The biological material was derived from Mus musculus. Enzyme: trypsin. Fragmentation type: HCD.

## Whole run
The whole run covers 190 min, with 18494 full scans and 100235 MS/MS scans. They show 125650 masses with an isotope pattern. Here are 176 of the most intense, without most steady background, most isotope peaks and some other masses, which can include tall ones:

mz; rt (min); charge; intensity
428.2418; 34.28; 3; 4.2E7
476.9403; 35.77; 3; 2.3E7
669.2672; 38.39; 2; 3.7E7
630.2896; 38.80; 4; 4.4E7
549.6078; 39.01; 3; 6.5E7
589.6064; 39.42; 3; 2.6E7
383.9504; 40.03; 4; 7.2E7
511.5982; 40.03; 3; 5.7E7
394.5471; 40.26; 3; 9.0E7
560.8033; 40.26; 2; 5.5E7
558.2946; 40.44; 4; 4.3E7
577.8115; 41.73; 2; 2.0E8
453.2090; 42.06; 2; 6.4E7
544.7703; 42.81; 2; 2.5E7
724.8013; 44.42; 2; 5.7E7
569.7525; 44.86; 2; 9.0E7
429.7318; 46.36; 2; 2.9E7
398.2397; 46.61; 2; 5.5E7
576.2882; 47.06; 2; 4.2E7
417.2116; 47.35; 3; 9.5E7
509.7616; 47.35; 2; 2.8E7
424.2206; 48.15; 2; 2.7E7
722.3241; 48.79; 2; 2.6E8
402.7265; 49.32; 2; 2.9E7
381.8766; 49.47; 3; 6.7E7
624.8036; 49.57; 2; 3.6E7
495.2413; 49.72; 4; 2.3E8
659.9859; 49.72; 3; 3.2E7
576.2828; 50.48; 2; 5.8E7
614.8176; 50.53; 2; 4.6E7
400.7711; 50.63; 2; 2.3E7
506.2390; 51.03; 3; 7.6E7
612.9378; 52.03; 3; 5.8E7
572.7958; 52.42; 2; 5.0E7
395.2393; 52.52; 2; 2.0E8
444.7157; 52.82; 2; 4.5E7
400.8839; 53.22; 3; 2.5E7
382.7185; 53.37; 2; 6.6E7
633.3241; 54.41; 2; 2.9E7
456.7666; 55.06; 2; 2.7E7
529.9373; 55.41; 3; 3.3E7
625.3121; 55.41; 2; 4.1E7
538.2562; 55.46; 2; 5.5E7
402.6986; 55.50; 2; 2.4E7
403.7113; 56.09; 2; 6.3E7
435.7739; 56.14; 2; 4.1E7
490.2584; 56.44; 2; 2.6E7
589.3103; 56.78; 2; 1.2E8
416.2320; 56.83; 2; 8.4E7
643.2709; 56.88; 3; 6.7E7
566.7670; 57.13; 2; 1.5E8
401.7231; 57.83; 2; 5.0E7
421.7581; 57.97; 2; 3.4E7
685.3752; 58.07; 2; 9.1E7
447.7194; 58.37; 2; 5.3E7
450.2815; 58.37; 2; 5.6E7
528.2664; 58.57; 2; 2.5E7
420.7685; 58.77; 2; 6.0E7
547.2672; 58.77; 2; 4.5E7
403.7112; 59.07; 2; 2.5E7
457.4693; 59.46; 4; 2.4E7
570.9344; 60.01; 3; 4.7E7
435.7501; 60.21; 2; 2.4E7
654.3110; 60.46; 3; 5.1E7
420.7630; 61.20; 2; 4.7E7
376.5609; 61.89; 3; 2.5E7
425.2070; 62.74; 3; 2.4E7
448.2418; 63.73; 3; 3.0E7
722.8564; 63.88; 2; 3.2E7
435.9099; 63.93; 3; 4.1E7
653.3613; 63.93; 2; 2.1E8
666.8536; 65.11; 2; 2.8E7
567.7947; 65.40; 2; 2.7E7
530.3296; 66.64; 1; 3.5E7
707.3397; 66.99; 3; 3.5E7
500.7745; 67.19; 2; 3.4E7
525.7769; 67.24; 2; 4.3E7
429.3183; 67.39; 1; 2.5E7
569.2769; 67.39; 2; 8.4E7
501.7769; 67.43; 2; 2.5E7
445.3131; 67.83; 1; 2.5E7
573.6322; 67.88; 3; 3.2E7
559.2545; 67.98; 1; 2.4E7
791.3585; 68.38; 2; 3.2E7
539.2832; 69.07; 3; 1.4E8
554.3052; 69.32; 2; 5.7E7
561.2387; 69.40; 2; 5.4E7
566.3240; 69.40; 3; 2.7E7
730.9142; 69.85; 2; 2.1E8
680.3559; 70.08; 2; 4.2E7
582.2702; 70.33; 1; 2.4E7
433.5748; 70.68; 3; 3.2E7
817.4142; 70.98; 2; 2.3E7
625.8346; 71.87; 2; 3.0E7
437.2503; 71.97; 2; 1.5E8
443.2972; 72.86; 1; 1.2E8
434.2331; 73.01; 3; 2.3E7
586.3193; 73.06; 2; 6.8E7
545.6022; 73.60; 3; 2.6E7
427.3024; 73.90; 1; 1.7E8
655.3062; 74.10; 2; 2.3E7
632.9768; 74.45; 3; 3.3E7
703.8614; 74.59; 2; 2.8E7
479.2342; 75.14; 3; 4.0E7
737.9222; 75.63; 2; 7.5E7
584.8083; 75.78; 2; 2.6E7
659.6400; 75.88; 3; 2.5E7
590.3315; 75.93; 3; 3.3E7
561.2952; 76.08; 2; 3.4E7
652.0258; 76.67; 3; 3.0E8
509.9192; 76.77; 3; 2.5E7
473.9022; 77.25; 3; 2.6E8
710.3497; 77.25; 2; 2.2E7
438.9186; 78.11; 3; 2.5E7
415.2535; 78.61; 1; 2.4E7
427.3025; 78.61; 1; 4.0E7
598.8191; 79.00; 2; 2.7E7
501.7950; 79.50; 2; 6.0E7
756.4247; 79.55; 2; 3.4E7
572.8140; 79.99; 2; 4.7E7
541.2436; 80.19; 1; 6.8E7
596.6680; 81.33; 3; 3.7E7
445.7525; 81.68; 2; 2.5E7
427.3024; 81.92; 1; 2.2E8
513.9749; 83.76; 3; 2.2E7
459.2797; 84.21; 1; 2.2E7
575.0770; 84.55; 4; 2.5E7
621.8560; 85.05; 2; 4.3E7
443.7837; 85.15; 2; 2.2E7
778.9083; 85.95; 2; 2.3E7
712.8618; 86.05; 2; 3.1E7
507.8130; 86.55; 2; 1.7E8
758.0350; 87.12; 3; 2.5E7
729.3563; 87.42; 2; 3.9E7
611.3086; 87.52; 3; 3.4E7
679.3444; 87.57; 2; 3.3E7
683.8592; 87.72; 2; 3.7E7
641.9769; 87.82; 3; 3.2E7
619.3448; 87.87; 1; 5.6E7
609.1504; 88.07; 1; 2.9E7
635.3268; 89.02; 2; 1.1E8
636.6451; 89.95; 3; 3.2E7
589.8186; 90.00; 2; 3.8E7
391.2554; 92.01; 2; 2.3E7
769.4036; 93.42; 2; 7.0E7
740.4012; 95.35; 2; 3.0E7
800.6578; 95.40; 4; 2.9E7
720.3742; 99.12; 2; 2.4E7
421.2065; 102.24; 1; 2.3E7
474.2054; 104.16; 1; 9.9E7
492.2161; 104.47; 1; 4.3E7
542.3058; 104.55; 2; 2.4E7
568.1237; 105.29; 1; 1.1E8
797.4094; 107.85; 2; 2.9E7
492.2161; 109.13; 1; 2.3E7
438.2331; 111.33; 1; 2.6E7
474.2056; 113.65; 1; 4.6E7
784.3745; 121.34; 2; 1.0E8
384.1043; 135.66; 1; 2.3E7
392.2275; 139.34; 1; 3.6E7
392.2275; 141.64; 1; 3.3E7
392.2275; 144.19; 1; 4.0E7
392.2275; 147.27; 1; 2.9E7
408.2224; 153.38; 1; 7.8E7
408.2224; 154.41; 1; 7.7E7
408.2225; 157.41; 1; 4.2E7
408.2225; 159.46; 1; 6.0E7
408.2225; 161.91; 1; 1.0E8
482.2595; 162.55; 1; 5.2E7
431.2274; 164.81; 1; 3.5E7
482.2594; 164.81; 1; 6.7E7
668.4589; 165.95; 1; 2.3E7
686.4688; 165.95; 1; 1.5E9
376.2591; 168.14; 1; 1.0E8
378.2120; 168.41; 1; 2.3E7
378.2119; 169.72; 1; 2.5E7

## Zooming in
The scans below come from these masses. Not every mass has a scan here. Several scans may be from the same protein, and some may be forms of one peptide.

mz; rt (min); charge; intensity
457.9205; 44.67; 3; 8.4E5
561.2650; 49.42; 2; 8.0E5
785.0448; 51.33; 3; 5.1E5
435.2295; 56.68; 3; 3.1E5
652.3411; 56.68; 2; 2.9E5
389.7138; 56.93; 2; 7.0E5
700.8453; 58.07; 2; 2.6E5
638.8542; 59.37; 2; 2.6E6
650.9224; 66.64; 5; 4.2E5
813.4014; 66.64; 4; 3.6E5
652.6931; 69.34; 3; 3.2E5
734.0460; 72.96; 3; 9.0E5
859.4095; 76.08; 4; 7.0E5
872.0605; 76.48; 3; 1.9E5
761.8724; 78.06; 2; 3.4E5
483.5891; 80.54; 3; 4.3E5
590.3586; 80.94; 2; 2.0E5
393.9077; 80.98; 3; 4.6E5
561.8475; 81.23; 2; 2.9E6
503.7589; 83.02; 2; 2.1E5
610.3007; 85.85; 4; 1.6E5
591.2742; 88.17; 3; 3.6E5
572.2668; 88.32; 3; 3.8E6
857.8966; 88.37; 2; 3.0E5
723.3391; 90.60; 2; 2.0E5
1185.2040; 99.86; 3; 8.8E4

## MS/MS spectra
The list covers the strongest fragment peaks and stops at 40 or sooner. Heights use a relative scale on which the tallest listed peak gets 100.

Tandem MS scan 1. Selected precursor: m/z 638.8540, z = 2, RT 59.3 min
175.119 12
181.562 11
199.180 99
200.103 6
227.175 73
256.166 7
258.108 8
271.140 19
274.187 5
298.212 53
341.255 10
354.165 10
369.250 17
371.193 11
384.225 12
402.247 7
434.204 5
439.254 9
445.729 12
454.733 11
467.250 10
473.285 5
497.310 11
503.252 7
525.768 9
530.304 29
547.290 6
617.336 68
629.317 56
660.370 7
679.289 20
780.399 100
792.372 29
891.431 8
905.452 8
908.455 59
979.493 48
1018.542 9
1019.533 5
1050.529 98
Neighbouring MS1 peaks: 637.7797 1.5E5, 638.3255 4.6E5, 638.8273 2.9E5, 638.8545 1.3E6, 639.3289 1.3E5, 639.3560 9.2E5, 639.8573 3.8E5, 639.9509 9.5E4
Candidate peptides:
- LIAAQYSGAQVR (prob. 99%)
Peak labels:
  175.119 y1
  199.180 a2
  200.103 AQ internal
  227.175 b2
  256.166 IAA internal
  271.140 AAQ internal
  274.187 y2
  298.212 b3
  341.255 a4
  369.250 b4
  384.225 IAAQ internal
  402.247 y3
  434.204 AAQY internal
  445.729 y8-H2O^2
  454.733 y8^2
  473.285 y4
  497.310 b5
  525.768 y10^2
  530.304 y5
  617.336 y6
  660.370 b6
  780.399 y7
  891.431 y8-NH3
  908.455 y8
  979.493 y9
  1050.529 y10

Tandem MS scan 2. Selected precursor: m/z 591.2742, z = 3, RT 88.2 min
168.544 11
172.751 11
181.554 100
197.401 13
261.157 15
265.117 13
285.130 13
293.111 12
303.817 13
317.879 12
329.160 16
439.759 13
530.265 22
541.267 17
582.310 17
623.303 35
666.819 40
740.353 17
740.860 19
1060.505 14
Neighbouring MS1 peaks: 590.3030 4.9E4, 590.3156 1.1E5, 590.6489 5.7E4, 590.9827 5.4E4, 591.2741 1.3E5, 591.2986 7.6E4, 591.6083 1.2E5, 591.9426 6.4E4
Candidate peptides:
- EYFSWEGTFQH(+57.02)VGK (prob. 20%)
- EYFSWEGTFQHVGK(+57.02) (prob. 10%)
- EYFSWE(+57.02)GTFQHVGK (prob. 10%)
The doubt is over which residue is modified.
Peak labels (top candidate):
  265.117 a2
  293.111 b2
  530.265 y9^2
  623.303 y10^2
  666.819 y11^2
  740.353 y12^2
  740.860 y12^2 13C

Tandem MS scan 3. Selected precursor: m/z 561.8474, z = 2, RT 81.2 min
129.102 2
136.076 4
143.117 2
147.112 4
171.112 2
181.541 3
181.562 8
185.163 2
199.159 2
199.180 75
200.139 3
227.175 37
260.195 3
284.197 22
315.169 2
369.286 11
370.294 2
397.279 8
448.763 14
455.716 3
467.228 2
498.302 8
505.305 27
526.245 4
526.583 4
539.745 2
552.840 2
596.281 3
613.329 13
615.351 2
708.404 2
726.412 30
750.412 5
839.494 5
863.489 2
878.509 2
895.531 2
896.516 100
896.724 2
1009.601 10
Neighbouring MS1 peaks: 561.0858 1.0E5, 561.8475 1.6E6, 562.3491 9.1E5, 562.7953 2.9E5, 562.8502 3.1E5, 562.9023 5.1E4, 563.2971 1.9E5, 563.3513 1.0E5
Candidate peptides:
- ILGLLDTHLK (prob. 99%)
Peak labels:
  129.102 y1-H2O
  143.117 LG-CO internal
  147.112 y1
  171.112 LG internal
  199.180 a2
  227.175 b2
  260.195 y2
  284.197 b3
  369.286 a4
  397.279 b4
  448.763 y8^2
  498.302 y4
  505.305 y9^2
  552.840 p-H2O^2
  613.329 y5
  708.404 y6-H2O
  726.412 y6
  839.494 y7
  863.489 b8
  878.509 y8-H2O
  896.516 y8
  1009.601 y9

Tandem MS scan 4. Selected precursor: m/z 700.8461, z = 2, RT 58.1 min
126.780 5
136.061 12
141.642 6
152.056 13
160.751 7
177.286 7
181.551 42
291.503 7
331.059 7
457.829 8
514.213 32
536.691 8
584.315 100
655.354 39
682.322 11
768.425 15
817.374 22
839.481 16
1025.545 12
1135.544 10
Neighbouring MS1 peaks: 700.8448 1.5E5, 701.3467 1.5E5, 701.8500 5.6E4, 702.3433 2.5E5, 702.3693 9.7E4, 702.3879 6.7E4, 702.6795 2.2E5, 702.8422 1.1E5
Candidate peptides:
- LDM(+15.99)GEALAPPSQR (prob. 90%)
Peak labels:
  584.315 y5
  655.354 y6
  768.425 y7
  817.374 b8
  839.481 y8
  1025.545 y10

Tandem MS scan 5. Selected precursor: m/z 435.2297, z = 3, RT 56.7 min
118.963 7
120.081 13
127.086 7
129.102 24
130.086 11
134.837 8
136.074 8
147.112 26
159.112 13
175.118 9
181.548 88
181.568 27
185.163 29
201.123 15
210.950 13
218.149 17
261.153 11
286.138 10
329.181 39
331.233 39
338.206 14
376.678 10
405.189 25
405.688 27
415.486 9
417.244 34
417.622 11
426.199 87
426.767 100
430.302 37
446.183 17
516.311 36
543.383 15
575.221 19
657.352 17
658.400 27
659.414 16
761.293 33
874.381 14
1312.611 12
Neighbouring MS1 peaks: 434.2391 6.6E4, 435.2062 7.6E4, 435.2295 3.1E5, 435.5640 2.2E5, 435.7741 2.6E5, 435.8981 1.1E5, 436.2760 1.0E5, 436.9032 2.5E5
Candidate peptides:
- KDSDEADLVLAK (prob. 99%)
Peak labels:
  129.102 y1-H2O
  130.086 y1-NH3
  147.112 y1
  201.123 y2-NH3
  218.149 y2
  331.233 y3
  430.302 y4
  446.183 b4
  543.383 y5
  575.221 b5
  761.293 b7
  874.381 b8

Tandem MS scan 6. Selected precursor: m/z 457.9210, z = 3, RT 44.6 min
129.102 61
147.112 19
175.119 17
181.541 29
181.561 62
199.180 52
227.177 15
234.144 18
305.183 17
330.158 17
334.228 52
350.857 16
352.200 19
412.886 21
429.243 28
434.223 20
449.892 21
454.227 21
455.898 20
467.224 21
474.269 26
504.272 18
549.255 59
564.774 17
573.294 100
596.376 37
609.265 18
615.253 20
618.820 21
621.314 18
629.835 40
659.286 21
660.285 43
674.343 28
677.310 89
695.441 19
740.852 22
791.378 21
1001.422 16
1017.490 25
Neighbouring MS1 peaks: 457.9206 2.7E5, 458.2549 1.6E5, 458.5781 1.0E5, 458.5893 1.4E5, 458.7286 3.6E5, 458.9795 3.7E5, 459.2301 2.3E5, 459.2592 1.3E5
Candidate peptides:
- LLKGPSVQDEASK (prob. 99%)
Peak labels:
  129.102 y1-H2O
  147.112 y1
  199.180 a2
  227.177 b2
  234.144 y2
  305.183 y3
  330.158 y6-H2O^2
  434.223 y4
  549.255 y5
  564.774 y11-NH3^2
  573.294 y11^2
  596.376 b6
  621.314 y12-NH3^2
  629.835 y12^2
  660.285 y6-NH3
  677.310 y6
  695.441 b7
  1017.490 y10

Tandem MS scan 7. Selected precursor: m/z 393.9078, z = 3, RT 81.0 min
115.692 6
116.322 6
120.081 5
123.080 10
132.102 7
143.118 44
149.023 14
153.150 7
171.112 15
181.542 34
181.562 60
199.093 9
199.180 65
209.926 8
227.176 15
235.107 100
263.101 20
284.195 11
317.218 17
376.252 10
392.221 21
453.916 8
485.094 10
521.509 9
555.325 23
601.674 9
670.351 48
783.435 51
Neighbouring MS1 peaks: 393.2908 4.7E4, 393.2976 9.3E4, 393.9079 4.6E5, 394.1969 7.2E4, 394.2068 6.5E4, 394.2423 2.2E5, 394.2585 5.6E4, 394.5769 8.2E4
Candidate peptides:
- ILGLLDTHLK(+57.02) (prob. 45%)
- ILGLLDTH(+57.02)LK (prob. 20%)
The doubt is over which residue is modified.
Peak labels (top candidate):
  199.180 a2
  227.176 b2
  284.195 b3
  317.218 y2
  392.221 y6^2
  555.325 y4
  670.351 y5
  783.435 y6

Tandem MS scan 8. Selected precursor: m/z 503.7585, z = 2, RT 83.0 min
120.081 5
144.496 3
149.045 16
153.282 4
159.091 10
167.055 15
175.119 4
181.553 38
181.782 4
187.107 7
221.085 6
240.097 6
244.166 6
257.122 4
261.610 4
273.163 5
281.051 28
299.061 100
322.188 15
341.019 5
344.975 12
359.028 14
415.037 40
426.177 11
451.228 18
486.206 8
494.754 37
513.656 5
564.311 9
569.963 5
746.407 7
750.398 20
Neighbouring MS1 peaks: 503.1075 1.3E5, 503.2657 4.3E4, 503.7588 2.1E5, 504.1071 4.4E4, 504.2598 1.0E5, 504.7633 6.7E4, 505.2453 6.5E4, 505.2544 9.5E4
Candidate peptides:
- QQWLEFR (prob. 99%)
Peak labels:
  120.081 Imm-F
  159.091 Imm-W
  175.119 y1
  240.097 b2-NH3
  257.122 b2
  322.188 y2
  426.177 b3-NH3
  451.228 y3
  494.754 p-H2O^2
  564.311 y4
  750.398 y5

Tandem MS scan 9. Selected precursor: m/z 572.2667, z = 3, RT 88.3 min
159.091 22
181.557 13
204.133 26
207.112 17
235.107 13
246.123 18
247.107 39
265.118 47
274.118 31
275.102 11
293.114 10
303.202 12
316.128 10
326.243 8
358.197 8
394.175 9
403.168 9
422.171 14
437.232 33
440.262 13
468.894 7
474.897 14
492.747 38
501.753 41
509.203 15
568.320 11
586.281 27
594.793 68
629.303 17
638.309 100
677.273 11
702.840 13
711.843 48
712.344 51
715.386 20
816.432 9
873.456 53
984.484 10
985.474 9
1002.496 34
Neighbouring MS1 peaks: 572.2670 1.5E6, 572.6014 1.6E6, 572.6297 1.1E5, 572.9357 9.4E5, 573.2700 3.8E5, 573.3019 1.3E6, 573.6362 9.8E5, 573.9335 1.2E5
Candidate peptides:
- EYFSWEGTFQHVGK (prob. 99%)
Peak labels:
  159.091 Imm-W
  204.133 y2
  207.112 FS-CO internal
  235.107 FS internal
  246.123 SW-CO internal
  265.118 a2
  274.118 SW internal
  275.102 b2-H2O
  293.114 b2
  303.202 y3
  316.128 WE internal
  358.197 y6^2
  422.171 b3-H2O
  437.232 y8^2
  440.262 y4
  474.897 y12^3
  492.747 y9-H2O^2
  501.753 y9^2
  509.203 b4-H2O
  568.320 y5
  586.281 y10-NH3^2
  594.793 y10^2
  629.303 y11-H2O^2
  638.309 y11^2
  702.840 y12-H2O^2
  711.843 y12^2
  712.344 y12^2 13C
  715.386 y6
  816.432 y7
  873.456 y8
  984.484 y9-H2O
  985.474 y9-NH3
  1002.496 y9

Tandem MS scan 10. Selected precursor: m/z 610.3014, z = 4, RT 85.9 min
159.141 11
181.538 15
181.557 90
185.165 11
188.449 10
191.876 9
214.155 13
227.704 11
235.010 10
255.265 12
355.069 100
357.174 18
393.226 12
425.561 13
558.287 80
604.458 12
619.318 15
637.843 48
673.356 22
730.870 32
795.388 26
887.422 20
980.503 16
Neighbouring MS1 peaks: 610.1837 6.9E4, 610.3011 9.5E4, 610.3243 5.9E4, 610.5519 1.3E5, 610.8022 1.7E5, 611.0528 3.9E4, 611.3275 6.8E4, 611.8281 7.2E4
Candidate peptides:
- GRYEITEEDAPEKVADEIAFR (prob. 90%)
Peak labels:
  393.226 y3
  425.561 y11^3
  619.318 b5
  637.843 y11^2
  673.356 y12^2
  730.870 y13^2
  795.388 y14^2

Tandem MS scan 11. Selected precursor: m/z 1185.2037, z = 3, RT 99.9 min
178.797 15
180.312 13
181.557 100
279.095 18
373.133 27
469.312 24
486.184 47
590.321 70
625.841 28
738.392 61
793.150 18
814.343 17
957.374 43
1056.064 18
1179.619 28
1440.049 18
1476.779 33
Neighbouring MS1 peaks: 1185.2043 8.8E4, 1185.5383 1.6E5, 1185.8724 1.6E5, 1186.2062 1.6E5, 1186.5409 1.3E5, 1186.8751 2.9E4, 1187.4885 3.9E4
Candidate peptides:
- (+42.01)-AEQDVENELLDYDEDEEPQAPQESTPAPPKK (prob. 60%)
Peak labels:
  279.095 DY internal
  373.133 EQD internal
  469.312 y4
  486.184 b4
  590.321 y11^2
  625.841 y12^2
  738.392 y14^2
  957.374 b8
  1179.619 y11

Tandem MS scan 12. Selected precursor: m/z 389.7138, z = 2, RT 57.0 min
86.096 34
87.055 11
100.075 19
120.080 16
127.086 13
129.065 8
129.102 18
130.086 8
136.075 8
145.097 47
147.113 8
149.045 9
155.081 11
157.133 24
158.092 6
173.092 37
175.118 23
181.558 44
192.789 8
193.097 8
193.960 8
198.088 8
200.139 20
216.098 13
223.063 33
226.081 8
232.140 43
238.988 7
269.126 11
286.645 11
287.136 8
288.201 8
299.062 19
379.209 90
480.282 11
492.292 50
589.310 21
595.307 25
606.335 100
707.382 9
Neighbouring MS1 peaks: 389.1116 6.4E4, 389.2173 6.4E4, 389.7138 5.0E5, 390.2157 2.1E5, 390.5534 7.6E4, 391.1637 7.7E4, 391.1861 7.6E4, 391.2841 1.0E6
Candidate peptides:
- ATNLFGR (prob. 99%)
Peak labels:
  86.096 Imm-L/I
  87.055 Imm-N
  120.080 Imm-F
  145.097 a2
  155.081 b2-H2O
  158.092 y1-NH3
  173.092 b2
  175.118 y1
  198.088 TN-H2O internal
  216.098 TN internal
  232.140 y2
  269.126 b3-H2O
  287.136 b3
  379.209 y3
  492.292 y4
  589.310 y5-NH3
  606.335 y5
  707.382 y6

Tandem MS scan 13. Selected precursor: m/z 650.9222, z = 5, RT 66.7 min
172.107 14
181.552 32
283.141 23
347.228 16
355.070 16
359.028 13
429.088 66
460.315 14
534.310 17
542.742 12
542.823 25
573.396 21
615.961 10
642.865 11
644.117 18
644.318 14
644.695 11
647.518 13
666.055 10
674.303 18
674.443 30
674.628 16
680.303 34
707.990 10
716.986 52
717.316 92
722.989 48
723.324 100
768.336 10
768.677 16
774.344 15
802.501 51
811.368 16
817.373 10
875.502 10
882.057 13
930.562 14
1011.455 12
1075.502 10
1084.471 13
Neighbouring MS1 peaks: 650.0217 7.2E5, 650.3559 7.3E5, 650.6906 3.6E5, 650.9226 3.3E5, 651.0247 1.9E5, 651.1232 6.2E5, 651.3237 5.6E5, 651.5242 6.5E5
Candidate peptides:
- QLQDQDKDKEDDGGHSLEQPGQQTLISLK (prob. 90%)
Peak labels:
  283.141 QPG internal
  347.228 y3
  460.315 y4
  534.310 y10-NH3^2
  542.823 y10^2
  573.396 y5
  647.518 p-NH3^5
  674.443 y6
  680.303 b18^3
  722.989 b19^3
  723.324 b19^3 13C
  774.344 b21^3
  802.501 y7
  930.562 y8

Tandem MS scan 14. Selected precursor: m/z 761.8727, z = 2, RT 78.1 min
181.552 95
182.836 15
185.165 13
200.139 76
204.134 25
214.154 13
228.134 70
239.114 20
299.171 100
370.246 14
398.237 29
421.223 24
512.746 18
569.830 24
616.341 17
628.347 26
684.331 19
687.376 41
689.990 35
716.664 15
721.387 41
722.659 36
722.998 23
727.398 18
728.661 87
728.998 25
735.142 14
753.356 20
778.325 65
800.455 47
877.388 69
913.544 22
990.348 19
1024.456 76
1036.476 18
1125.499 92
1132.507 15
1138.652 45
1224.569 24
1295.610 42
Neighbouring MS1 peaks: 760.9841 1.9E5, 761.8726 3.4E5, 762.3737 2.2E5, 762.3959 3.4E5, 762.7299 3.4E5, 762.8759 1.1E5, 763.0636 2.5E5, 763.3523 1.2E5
Candidate peptides:
- (+57.02)-GLAVTFVSDENDAK (prob. 35%)
Peak labels:
  200.139 a2
  228.134 b2
  299.171 b3
  370.246 a4
  398.237 b4
  628.347 b6-H2O
  753.356 p-NH3^2
  778.325 y7
  877.388 y8
  1024.456 y9
  1125.499 y10
  1224.569 y11
  1295.610 y12

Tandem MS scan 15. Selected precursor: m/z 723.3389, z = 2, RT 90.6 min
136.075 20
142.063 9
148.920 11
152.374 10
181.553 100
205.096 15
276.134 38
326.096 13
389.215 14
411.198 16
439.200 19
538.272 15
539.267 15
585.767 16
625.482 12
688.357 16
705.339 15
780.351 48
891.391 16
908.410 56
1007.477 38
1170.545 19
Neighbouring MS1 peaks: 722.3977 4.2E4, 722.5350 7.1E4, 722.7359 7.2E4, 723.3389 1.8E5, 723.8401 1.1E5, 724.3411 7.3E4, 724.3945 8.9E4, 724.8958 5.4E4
Candidate peptides:
- GFAYVQFEDVRD (prob. 99%)
Peak labels:
  136.075 Imm-Y
  205.096 b2
  276.134 b3
  389.215 y3
  439.200 b4
  538.272 b5
  585.767 y9^2
  780.351 y6
  891.391 y7-NH3
  908.410 y7
  1007.477 y8
  1170.545 y9

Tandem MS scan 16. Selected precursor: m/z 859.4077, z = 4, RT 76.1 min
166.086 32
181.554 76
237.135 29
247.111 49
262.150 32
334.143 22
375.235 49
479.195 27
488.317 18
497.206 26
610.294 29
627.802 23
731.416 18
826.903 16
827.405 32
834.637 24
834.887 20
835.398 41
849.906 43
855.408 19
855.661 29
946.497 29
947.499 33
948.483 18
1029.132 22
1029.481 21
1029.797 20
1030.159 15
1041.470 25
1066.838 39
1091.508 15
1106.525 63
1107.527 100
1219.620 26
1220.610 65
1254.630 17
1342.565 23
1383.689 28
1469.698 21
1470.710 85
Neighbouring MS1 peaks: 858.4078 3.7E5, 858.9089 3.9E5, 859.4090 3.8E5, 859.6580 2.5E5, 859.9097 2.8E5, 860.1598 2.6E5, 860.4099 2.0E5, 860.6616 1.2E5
Candidate peptides:
- VHLEESNLSYREPDPEDAVGGSGEAEEHLIR (prob. 60%)
Peak labels:
  237.135 b2
  627.802 y12^2
  834.637 y30^4
  834.887 y16^2
  835.398 b14^2
  1029.132 y28^3
  1041.470 b18^2
  1066.838 y29^3
  1254.630 y12
  1469.698 y27-H2O^2

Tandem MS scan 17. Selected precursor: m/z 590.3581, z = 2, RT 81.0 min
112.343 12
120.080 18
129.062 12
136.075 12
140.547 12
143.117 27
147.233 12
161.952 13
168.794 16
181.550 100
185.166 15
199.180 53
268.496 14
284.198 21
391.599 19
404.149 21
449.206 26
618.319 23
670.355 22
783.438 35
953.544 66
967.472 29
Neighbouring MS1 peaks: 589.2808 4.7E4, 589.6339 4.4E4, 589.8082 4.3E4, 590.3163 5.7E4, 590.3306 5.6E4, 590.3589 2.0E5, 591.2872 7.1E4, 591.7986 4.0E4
Candidate peptides:
- ILGLLDTH(+57.02)LK (prob. 25%)
- ILGLLD(+57.02)THLK (prob. 10%)
The doubt is over which residue is modified.
Peak labels (top candidate):
  199.180 a2
  284.198 b3
  670.355 y5
  783.438 y6
  953.544 y8

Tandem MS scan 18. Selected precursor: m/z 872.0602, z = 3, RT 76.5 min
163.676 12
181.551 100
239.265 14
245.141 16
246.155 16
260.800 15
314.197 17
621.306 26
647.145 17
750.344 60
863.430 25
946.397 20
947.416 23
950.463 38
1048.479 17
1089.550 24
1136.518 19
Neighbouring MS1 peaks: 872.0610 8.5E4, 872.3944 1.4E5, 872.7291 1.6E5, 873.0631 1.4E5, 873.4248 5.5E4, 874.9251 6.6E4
Candidate peptides:
- KTEDSASEVTVEDSGESLEDLM(+15.99)AR (prob. 90%)
Peak labels:
  246.155 y2
  621.306 y5
  750.344 y6
  863.430 y7
  947.416 b9
  950.463 y8
  1048.479 b10
  1136.518 y10

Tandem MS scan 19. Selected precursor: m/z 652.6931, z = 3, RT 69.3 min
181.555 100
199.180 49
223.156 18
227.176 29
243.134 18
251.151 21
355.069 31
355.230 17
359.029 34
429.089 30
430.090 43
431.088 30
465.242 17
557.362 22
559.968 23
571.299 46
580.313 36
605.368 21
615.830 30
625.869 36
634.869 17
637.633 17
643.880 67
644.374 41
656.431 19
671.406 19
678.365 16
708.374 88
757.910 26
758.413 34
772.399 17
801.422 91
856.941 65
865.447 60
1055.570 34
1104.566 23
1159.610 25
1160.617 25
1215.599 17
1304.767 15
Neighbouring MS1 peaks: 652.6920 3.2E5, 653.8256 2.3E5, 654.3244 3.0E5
Candidate peptides:
- LLQSVGQAPESISEKELK (prob. 90%)
Peak labels:
  199.180 a2
  227.176 b2
  243.134 EL internal
  355.230 b3
  571.299 y10-H2O^2
  580.313 y10^2
  615.830 y11^2
  708.374 y13^2
  757.910 y14^2
  758.413 y14^2 13C
  801.422 y15^2
  856.941 y16-NH3^2
  865.447 y16^2
  1159.610 y10
  1160.617 y10 13C

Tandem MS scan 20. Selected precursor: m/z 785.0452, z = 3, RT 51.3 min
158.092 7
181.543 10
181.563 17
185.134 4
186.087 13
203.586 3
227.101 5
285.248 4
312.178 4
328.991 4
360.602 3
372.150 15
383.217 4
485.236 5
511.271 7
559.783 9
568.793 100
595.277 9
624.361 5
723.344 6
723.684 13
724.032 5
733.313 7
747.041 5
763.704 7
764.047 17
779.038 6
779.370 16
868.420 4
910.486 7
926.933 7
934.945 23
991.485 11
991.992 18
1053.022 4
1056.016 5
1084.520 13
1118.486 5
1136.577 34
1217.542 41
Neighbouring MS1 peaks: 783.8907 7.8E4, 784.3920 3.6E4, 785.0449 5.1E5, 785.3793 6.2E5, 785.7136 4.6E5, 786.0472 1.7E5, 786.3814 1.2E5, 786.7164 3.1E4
Candidate peptides:
- NAGEIGEM(+15.99)KDGVPEGTQLQAHR (prob. 99%)
Peak labels:
  158.092 a2
  186.087 b2
  227.101 PE internal
  312.178 y2
  372.150 b4
  383.217 y3
  485.236 b5
  511.271 y4
  559.783 y10-H2O^2
  568.793 y10^2
  624.361 y5
  779.038 p-H2O^3
  779.370 p-NH3^3
  910.486 y8
  934.945 y17^2
  991.485 y18^2
  991.992 y18^2 13C
  1056.016 y19^2
  1084.520 y20^2
  1118.486 b11
  1136.577 y10
  1217.542 b12

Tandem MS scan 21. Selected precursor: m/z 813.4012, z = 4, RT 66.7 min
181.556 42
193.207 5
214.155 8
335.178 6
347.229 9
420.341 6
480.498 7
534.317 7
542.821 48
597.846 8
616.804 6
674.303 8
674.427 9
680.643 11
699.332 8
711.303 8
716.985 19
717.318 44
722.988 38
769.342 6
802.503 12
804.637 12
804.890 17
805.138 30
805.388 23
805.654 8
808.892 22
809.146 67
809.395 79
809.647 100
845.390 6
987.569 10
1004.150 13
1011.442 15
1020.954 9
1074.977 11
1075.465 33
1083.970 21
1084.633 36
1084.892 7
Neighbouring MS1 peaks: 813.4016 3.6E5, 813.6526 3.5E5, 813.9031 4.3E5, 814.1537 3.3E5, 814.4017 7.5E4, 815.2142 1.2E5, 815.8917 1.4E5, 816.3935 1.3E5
Same neutral mass as scan 13, at another charge and at about the same time. The peaks in common include that scan's b19^3, y3, y7 and y10^2.
Candidate peptides:
- QLQDQDKDKEDDGGHSLEQPGQQTLISLK (prob. 60%)
Peak labels:
  214.155 a2
  347.229 y3
  542.821 y10^2
  597.846 y11-H2O^2
  722.988 b19^3
  802.503 y7
  808.892 p-H2O^4
  809.146 p-NH3^4
  809.395 p-NH3^4 13C
  809.647 p-NH3^4 13C2
  1011.442 b18-NH3^2
  1074.977 b19-H2O^2
  1075.465 b19-NH3^2
  1083.970 b19^2
  1084.633 y10

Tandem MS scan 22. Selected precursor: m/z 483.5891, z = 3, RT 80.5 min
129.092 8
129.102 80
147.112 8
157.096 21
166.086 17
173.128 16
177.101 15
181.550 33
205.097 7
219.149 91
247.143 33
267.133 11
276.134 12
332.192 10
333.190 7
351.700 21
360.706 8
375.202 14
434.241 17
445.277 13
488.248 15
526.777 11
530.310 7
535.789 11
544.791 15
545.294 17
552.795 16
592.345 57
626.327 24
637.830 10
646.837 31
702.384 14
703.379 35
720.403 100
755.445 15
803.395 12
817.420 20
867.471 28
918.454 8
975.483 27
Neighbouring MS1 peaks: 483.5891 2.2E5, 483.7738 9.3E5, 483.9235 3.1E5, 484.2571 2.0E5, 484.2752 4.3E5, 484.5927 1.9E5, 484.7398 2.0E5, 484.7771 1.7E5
Candidate peptides:
- GVGFLGTGTEVFHK (prob. 99%)
Peak labels:
  129.102 a2
  147.112 y1
  157.096 b2
  375.202 GFLG internal
  488.248 y9^2
  530.310 y4
  535.789 y10-H2O^2
  544.791 y10^2
  545.294 y10^2 13C
  637.830 y12-H2O^2
  646.837 y12^2
  817.420 y7
  918.454 y8
  975.483 y9

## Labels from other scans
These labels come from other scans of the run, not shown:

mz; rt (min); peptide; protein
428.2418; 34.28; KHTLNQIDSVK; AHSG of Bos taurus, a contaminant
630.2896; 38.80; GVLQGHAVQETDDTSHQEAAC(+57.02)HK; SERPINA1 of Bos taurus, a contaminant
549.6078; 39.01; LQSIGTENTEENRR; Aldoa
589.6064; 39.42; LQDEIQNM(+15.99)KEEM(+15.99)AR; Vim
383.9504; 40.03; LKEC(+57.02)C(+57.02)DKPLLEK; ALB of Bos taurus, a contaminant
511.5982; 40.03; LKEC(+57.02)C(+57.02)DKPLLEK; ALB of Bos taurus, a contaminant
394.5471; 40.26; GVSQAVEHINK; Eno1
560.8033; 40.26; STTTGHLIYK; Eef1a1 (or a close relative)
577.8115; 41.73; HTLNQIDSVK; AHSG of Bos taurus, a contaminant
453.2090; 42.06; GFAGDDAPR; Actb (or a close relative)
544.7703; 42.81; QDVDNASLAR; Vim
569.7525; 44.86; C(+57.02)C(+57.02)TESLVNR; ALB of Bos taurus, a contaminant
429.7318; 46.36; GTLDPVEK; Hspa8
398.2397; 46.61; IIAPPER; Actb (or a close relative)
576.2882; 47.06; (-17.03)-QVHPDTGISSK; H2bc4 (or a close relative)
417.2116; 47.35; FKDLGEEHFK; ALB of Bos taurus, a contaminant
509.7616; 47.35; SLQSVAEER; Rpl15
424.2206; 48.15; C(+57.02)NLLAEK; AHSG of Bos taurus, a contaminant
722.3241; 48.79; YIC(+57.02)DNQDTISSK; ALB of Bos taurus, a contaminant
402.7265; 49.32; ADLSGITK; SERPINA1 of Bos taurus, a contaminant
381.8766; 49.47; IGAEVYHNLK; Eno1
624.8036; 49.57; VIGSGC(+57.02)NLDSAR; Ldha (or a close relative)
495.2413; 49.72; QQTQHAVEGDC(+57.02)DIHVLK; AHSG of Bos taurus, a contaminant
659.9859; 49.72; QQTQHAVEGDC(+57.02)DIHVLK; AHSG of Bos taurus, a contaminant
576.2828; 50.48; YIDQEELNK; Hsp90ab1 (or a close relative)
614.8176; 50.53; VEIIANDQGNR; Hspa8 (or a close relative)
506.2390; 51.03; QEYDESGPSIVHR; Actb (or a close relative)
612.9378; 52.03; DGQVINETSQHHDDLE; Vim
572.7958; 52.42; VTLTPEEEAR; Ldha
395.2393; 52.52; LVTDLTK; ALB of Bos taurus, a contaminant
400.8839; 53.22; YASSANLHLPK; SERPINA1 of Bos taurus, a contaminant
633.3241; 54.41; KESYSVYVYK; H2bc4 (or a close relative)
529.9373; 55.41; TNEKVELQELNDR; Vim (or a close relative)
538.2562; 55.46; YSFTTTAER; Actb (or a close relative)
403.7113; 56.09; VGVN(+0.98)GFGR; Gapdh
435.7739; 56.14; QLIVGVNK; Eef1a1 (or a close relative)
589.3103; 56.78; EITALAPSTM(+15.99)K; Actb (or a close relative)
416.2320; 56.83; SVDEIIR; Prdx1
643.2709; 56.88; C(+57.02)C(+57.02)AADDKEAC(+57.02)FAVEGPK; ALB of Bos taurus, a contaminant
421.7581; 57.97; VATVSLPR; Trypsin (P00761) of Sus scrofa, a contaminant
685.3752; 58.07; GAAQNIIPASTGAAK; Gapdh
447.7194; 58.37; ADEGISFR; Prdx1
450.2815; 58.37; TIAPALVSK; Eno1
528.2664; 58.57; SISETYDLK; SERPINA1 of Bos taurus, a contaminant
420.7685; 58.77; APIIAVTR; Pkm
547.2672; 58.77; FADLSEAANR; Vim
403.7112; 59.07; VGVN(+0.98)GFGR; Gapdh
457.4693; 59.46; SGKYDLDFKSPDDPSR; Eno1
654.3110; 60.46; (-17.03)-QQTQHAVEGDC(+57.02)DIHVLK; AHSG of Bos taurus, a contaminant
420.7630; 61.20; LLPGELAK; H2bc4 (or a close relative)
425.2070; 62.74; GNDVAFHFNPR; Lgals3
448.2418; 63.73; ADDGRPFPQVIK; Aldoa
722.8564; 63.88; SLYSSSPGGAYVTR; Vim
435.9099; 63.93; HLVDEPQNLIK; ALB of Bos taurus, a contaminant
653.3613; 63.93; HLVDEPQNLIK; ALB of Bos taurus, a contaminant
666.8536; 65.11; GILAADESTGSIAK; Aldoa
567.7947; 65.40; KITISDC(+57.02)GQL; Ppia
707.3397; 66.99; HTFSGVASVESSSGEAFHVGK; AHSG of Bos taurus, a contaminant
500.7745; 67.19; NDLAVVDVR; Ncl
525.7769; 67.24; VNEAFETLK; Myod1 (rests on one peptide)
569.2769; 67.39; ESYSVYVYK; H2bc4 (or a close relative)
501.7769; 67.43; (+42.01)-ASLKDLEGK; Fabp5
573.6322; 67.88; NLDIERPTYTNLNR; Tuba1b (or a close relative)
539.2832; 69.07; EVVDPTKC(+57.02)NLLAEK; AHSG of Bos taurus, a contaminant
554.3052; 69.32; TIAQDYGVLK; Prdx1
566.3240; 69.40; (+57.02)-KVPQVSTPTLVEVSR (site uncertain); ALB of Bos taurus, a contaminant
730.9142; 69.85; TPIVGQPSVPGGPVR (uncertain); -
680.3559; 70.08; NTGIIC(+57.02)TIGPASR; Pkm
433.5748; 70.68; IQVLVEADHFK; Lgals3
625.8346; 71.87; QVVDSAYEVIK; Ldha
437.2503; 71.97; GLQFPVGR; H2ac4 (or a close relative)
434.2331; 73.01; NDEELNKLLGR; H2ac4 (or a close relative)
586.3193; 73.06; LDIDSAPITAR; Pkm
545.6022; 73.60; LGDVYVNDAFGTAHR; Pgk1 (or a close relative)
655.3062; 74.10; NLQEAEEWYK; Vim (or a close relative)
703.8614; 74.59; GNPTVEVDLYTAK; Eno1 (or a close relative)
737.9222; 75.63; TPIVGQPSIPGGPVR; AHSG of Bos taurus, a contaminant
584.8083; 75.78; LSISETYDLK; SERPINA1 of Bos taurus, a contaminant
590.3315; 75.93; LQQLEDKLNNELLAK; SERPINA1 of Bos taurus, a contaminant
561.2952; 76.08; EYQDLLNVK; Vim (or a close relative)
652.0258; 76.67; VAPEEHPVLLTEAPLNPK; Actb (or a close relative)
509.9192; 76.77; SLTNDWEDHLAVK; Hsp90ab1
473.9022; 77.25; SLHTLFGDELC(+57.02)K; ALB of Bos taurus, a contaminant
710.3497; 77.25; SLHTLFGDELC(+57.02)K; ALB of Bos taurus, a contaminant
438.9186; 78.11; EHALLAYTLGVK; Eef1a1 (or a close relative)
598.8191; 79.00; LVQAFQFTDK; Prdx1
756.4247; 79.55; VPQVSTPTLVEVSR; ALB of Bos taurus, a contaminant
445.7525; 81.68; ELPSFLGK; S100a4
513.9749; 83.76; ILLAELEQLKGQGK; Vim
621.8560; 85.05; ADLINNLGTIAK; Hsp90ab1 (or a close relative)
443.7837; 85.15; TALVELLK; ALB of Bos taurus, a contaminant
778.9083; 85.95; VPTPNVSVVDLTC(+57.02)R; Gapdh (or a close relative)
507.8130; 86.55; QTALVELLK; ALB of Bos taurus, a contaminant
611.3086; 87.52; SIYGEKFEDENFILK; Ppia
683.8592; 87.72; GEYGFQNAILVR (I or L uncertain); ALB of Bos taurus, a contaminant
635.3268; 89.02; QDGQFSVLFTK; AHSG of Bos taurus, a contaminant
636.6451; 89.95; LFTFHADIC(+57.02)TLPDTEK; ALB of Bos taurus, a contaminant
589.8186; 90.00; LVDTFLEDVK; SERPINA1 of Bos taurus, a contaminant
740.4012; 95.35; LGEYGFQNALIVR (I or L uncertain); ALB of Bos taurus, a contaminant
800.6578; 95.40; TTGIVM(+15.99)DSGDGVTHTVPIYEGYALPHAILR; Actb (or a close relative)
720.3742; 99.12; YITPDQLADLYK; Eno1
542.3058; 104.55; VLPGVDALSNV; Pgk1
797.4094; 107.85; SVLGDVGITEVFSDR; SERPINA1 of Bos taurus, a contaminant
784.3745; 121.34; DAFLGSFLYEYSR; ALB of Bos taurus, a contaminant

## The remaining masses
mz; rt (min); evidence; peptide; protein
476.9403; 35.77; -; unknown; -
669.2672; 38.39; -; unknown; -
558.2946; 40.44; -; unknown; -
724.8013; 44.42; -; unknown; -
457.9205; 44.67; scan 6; LLKGPSVQDEASK; Acod1
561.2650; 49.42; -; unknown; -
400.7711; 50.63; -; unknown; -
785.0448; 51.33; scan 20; NAGEIGEM(+15.99)KDGVPEGTQLQAHR; a variant or close relative of Ybx3
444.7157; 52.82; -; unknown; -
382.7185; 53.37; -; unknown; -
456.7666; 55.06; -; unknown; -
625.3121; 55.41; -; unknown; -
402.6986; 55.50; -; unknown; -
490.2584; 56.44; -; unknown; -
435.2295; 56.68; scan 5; KDSDEADLVLAK; Cbx3
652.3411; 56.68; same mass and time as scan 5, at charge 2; KDSDEADLVLAK; Cbx3
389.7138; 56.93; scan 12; ATNLFGR; Ddx39a (or a close relative)
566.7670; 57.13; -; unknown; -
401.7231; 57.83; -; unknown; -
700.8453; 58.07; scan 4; LDM(+15.99)GEALAPPSQR; Pelp1
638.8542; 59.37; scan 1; LIAAQYSGAQVR; Eef1g
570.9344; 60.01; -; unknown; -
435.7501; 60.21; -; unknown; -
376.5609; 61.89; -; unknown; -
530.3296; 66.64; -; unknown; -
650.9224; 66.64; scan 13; QLQDQDKDKEDDGGHSLEQPGQQTLISLK; Lsp1
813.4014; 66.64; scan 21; QLQDQDKDKEDDGGHSLEQPGQQTLISLK (uncertain); Lsp1, if the peptide is right
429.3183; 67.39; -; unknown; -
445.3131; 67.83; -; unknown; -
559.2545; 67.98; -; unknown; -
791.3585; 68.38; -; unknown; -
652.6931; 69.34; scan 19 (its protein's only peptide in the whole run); LLQSVGQAPESISEKELK; Nae1 (rests on one peptide)
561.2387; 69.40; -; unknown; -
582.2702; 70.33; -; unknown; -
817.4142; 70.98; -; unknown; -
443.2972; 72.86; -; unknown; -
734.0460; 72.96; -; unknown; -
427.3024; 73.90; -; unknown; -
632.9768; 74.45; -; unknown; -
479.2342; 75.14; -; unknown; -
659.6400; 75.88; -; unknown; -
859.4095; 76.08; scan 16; VHLEESNLSYREPDPEDAVGGSGEAEEHLIR (uncertain); Lsp1, if the peptide is right
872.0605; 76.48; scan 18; KTEDSASEVTVEDSGESLEDLM(+15.99)AR; Uba5
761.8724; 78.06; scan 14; (+57.02)-GLAVTFVSDENDAK (only a guess); Ddx39a, if the peptide is right
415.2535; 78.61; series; probably a PEG-type polymer or detergent, one of a series with steps of C2H4O; -
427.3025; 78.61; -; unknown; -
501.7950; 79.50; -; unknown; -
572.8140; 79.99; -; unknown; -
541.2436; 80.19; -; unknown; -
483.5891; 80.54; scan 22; GVGFLGTGTEVFHK; Acod1
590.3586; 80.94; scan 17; ILGLLDTH(+57.02)LK (only a guess); Eef1g, if the peptide is right
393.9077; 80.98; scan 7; ILGLLDTHLK(+57.02) (only a guess); Eef1g, if the peptide is right
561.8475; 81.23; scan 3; ILGLLDTHLK; Eef1g
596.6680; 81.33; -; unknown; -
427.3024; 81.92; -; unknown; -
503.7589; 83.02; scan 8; QQWLEFR; Eef1e1
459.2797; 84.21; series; probably a PEG-type polymer or detergent, one of a series with steps of C2H4O; -
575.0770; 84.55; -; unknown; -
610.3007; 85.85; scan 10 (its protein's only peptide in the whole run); GRYEITEEDAPEKVADEIAFR; Phax (rests on one peptide)
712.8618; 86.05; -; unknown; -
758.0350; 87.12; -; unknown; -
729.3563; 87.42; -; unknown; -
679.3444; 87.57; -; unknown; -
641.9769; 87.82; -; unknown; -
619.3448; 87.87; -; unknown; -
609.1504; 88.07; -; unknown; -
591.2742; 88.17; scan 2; EYFSWEGTFQH(+57.02)VGK (only a guess); Eef1g, if the peptide is right
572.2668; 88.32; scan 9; EYFSWEGTFQHVGK; Eef1g
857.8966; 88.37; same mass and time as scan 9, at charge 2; EYFSWEGTFQHVGK; Eef1g
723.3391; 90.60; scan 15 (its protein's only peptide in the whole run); GFAYVQFEDVRD; Srsf10 (rests on one peptide)
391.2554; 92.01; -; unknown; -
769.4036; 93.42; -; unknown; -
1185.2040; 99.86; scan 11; (+42.01)-AEQDVENELLDYDEDEEPQAPQESTPAPPKK (uncertain); Ddx39a, if the peptide is right
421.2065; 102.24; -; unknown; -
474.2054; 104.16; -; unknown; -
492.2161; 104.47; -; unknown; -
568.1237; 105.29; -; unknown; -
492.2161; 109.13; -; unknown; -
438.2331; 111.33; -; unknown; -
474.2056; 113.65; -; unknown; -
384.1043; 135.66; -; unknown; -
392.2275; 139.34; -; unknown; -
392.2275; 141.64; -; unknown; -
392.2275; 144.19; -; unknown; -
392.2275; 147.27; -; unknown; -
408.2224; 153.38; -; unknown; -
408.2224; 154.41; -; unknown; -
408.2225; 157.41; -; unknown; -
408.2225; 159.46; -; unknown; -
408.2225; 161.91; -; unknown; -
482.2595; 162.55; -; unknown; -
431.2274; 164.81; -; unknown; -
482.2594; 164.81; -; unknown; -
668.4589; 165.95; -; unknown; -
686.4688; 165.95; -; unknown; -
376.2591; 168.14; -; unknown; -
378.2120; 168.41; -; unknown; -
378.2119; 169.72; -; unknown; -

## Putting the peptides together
- Scans 1, 3 and 9: 3 peptides of Elongation factor 1-gamma (Eef1g, Q9D8N0). These scans cover residues 19-30, 138-147 and 415-428 of its 437 residues. Scans 2, 7 and 17 may belong here too.
- Scans 6 and 22: 2 peptides of Cis-aconitate decarboxylase (Acod1, P54987). These scans cover residues 39-52 and 458-470 of its 488 residues.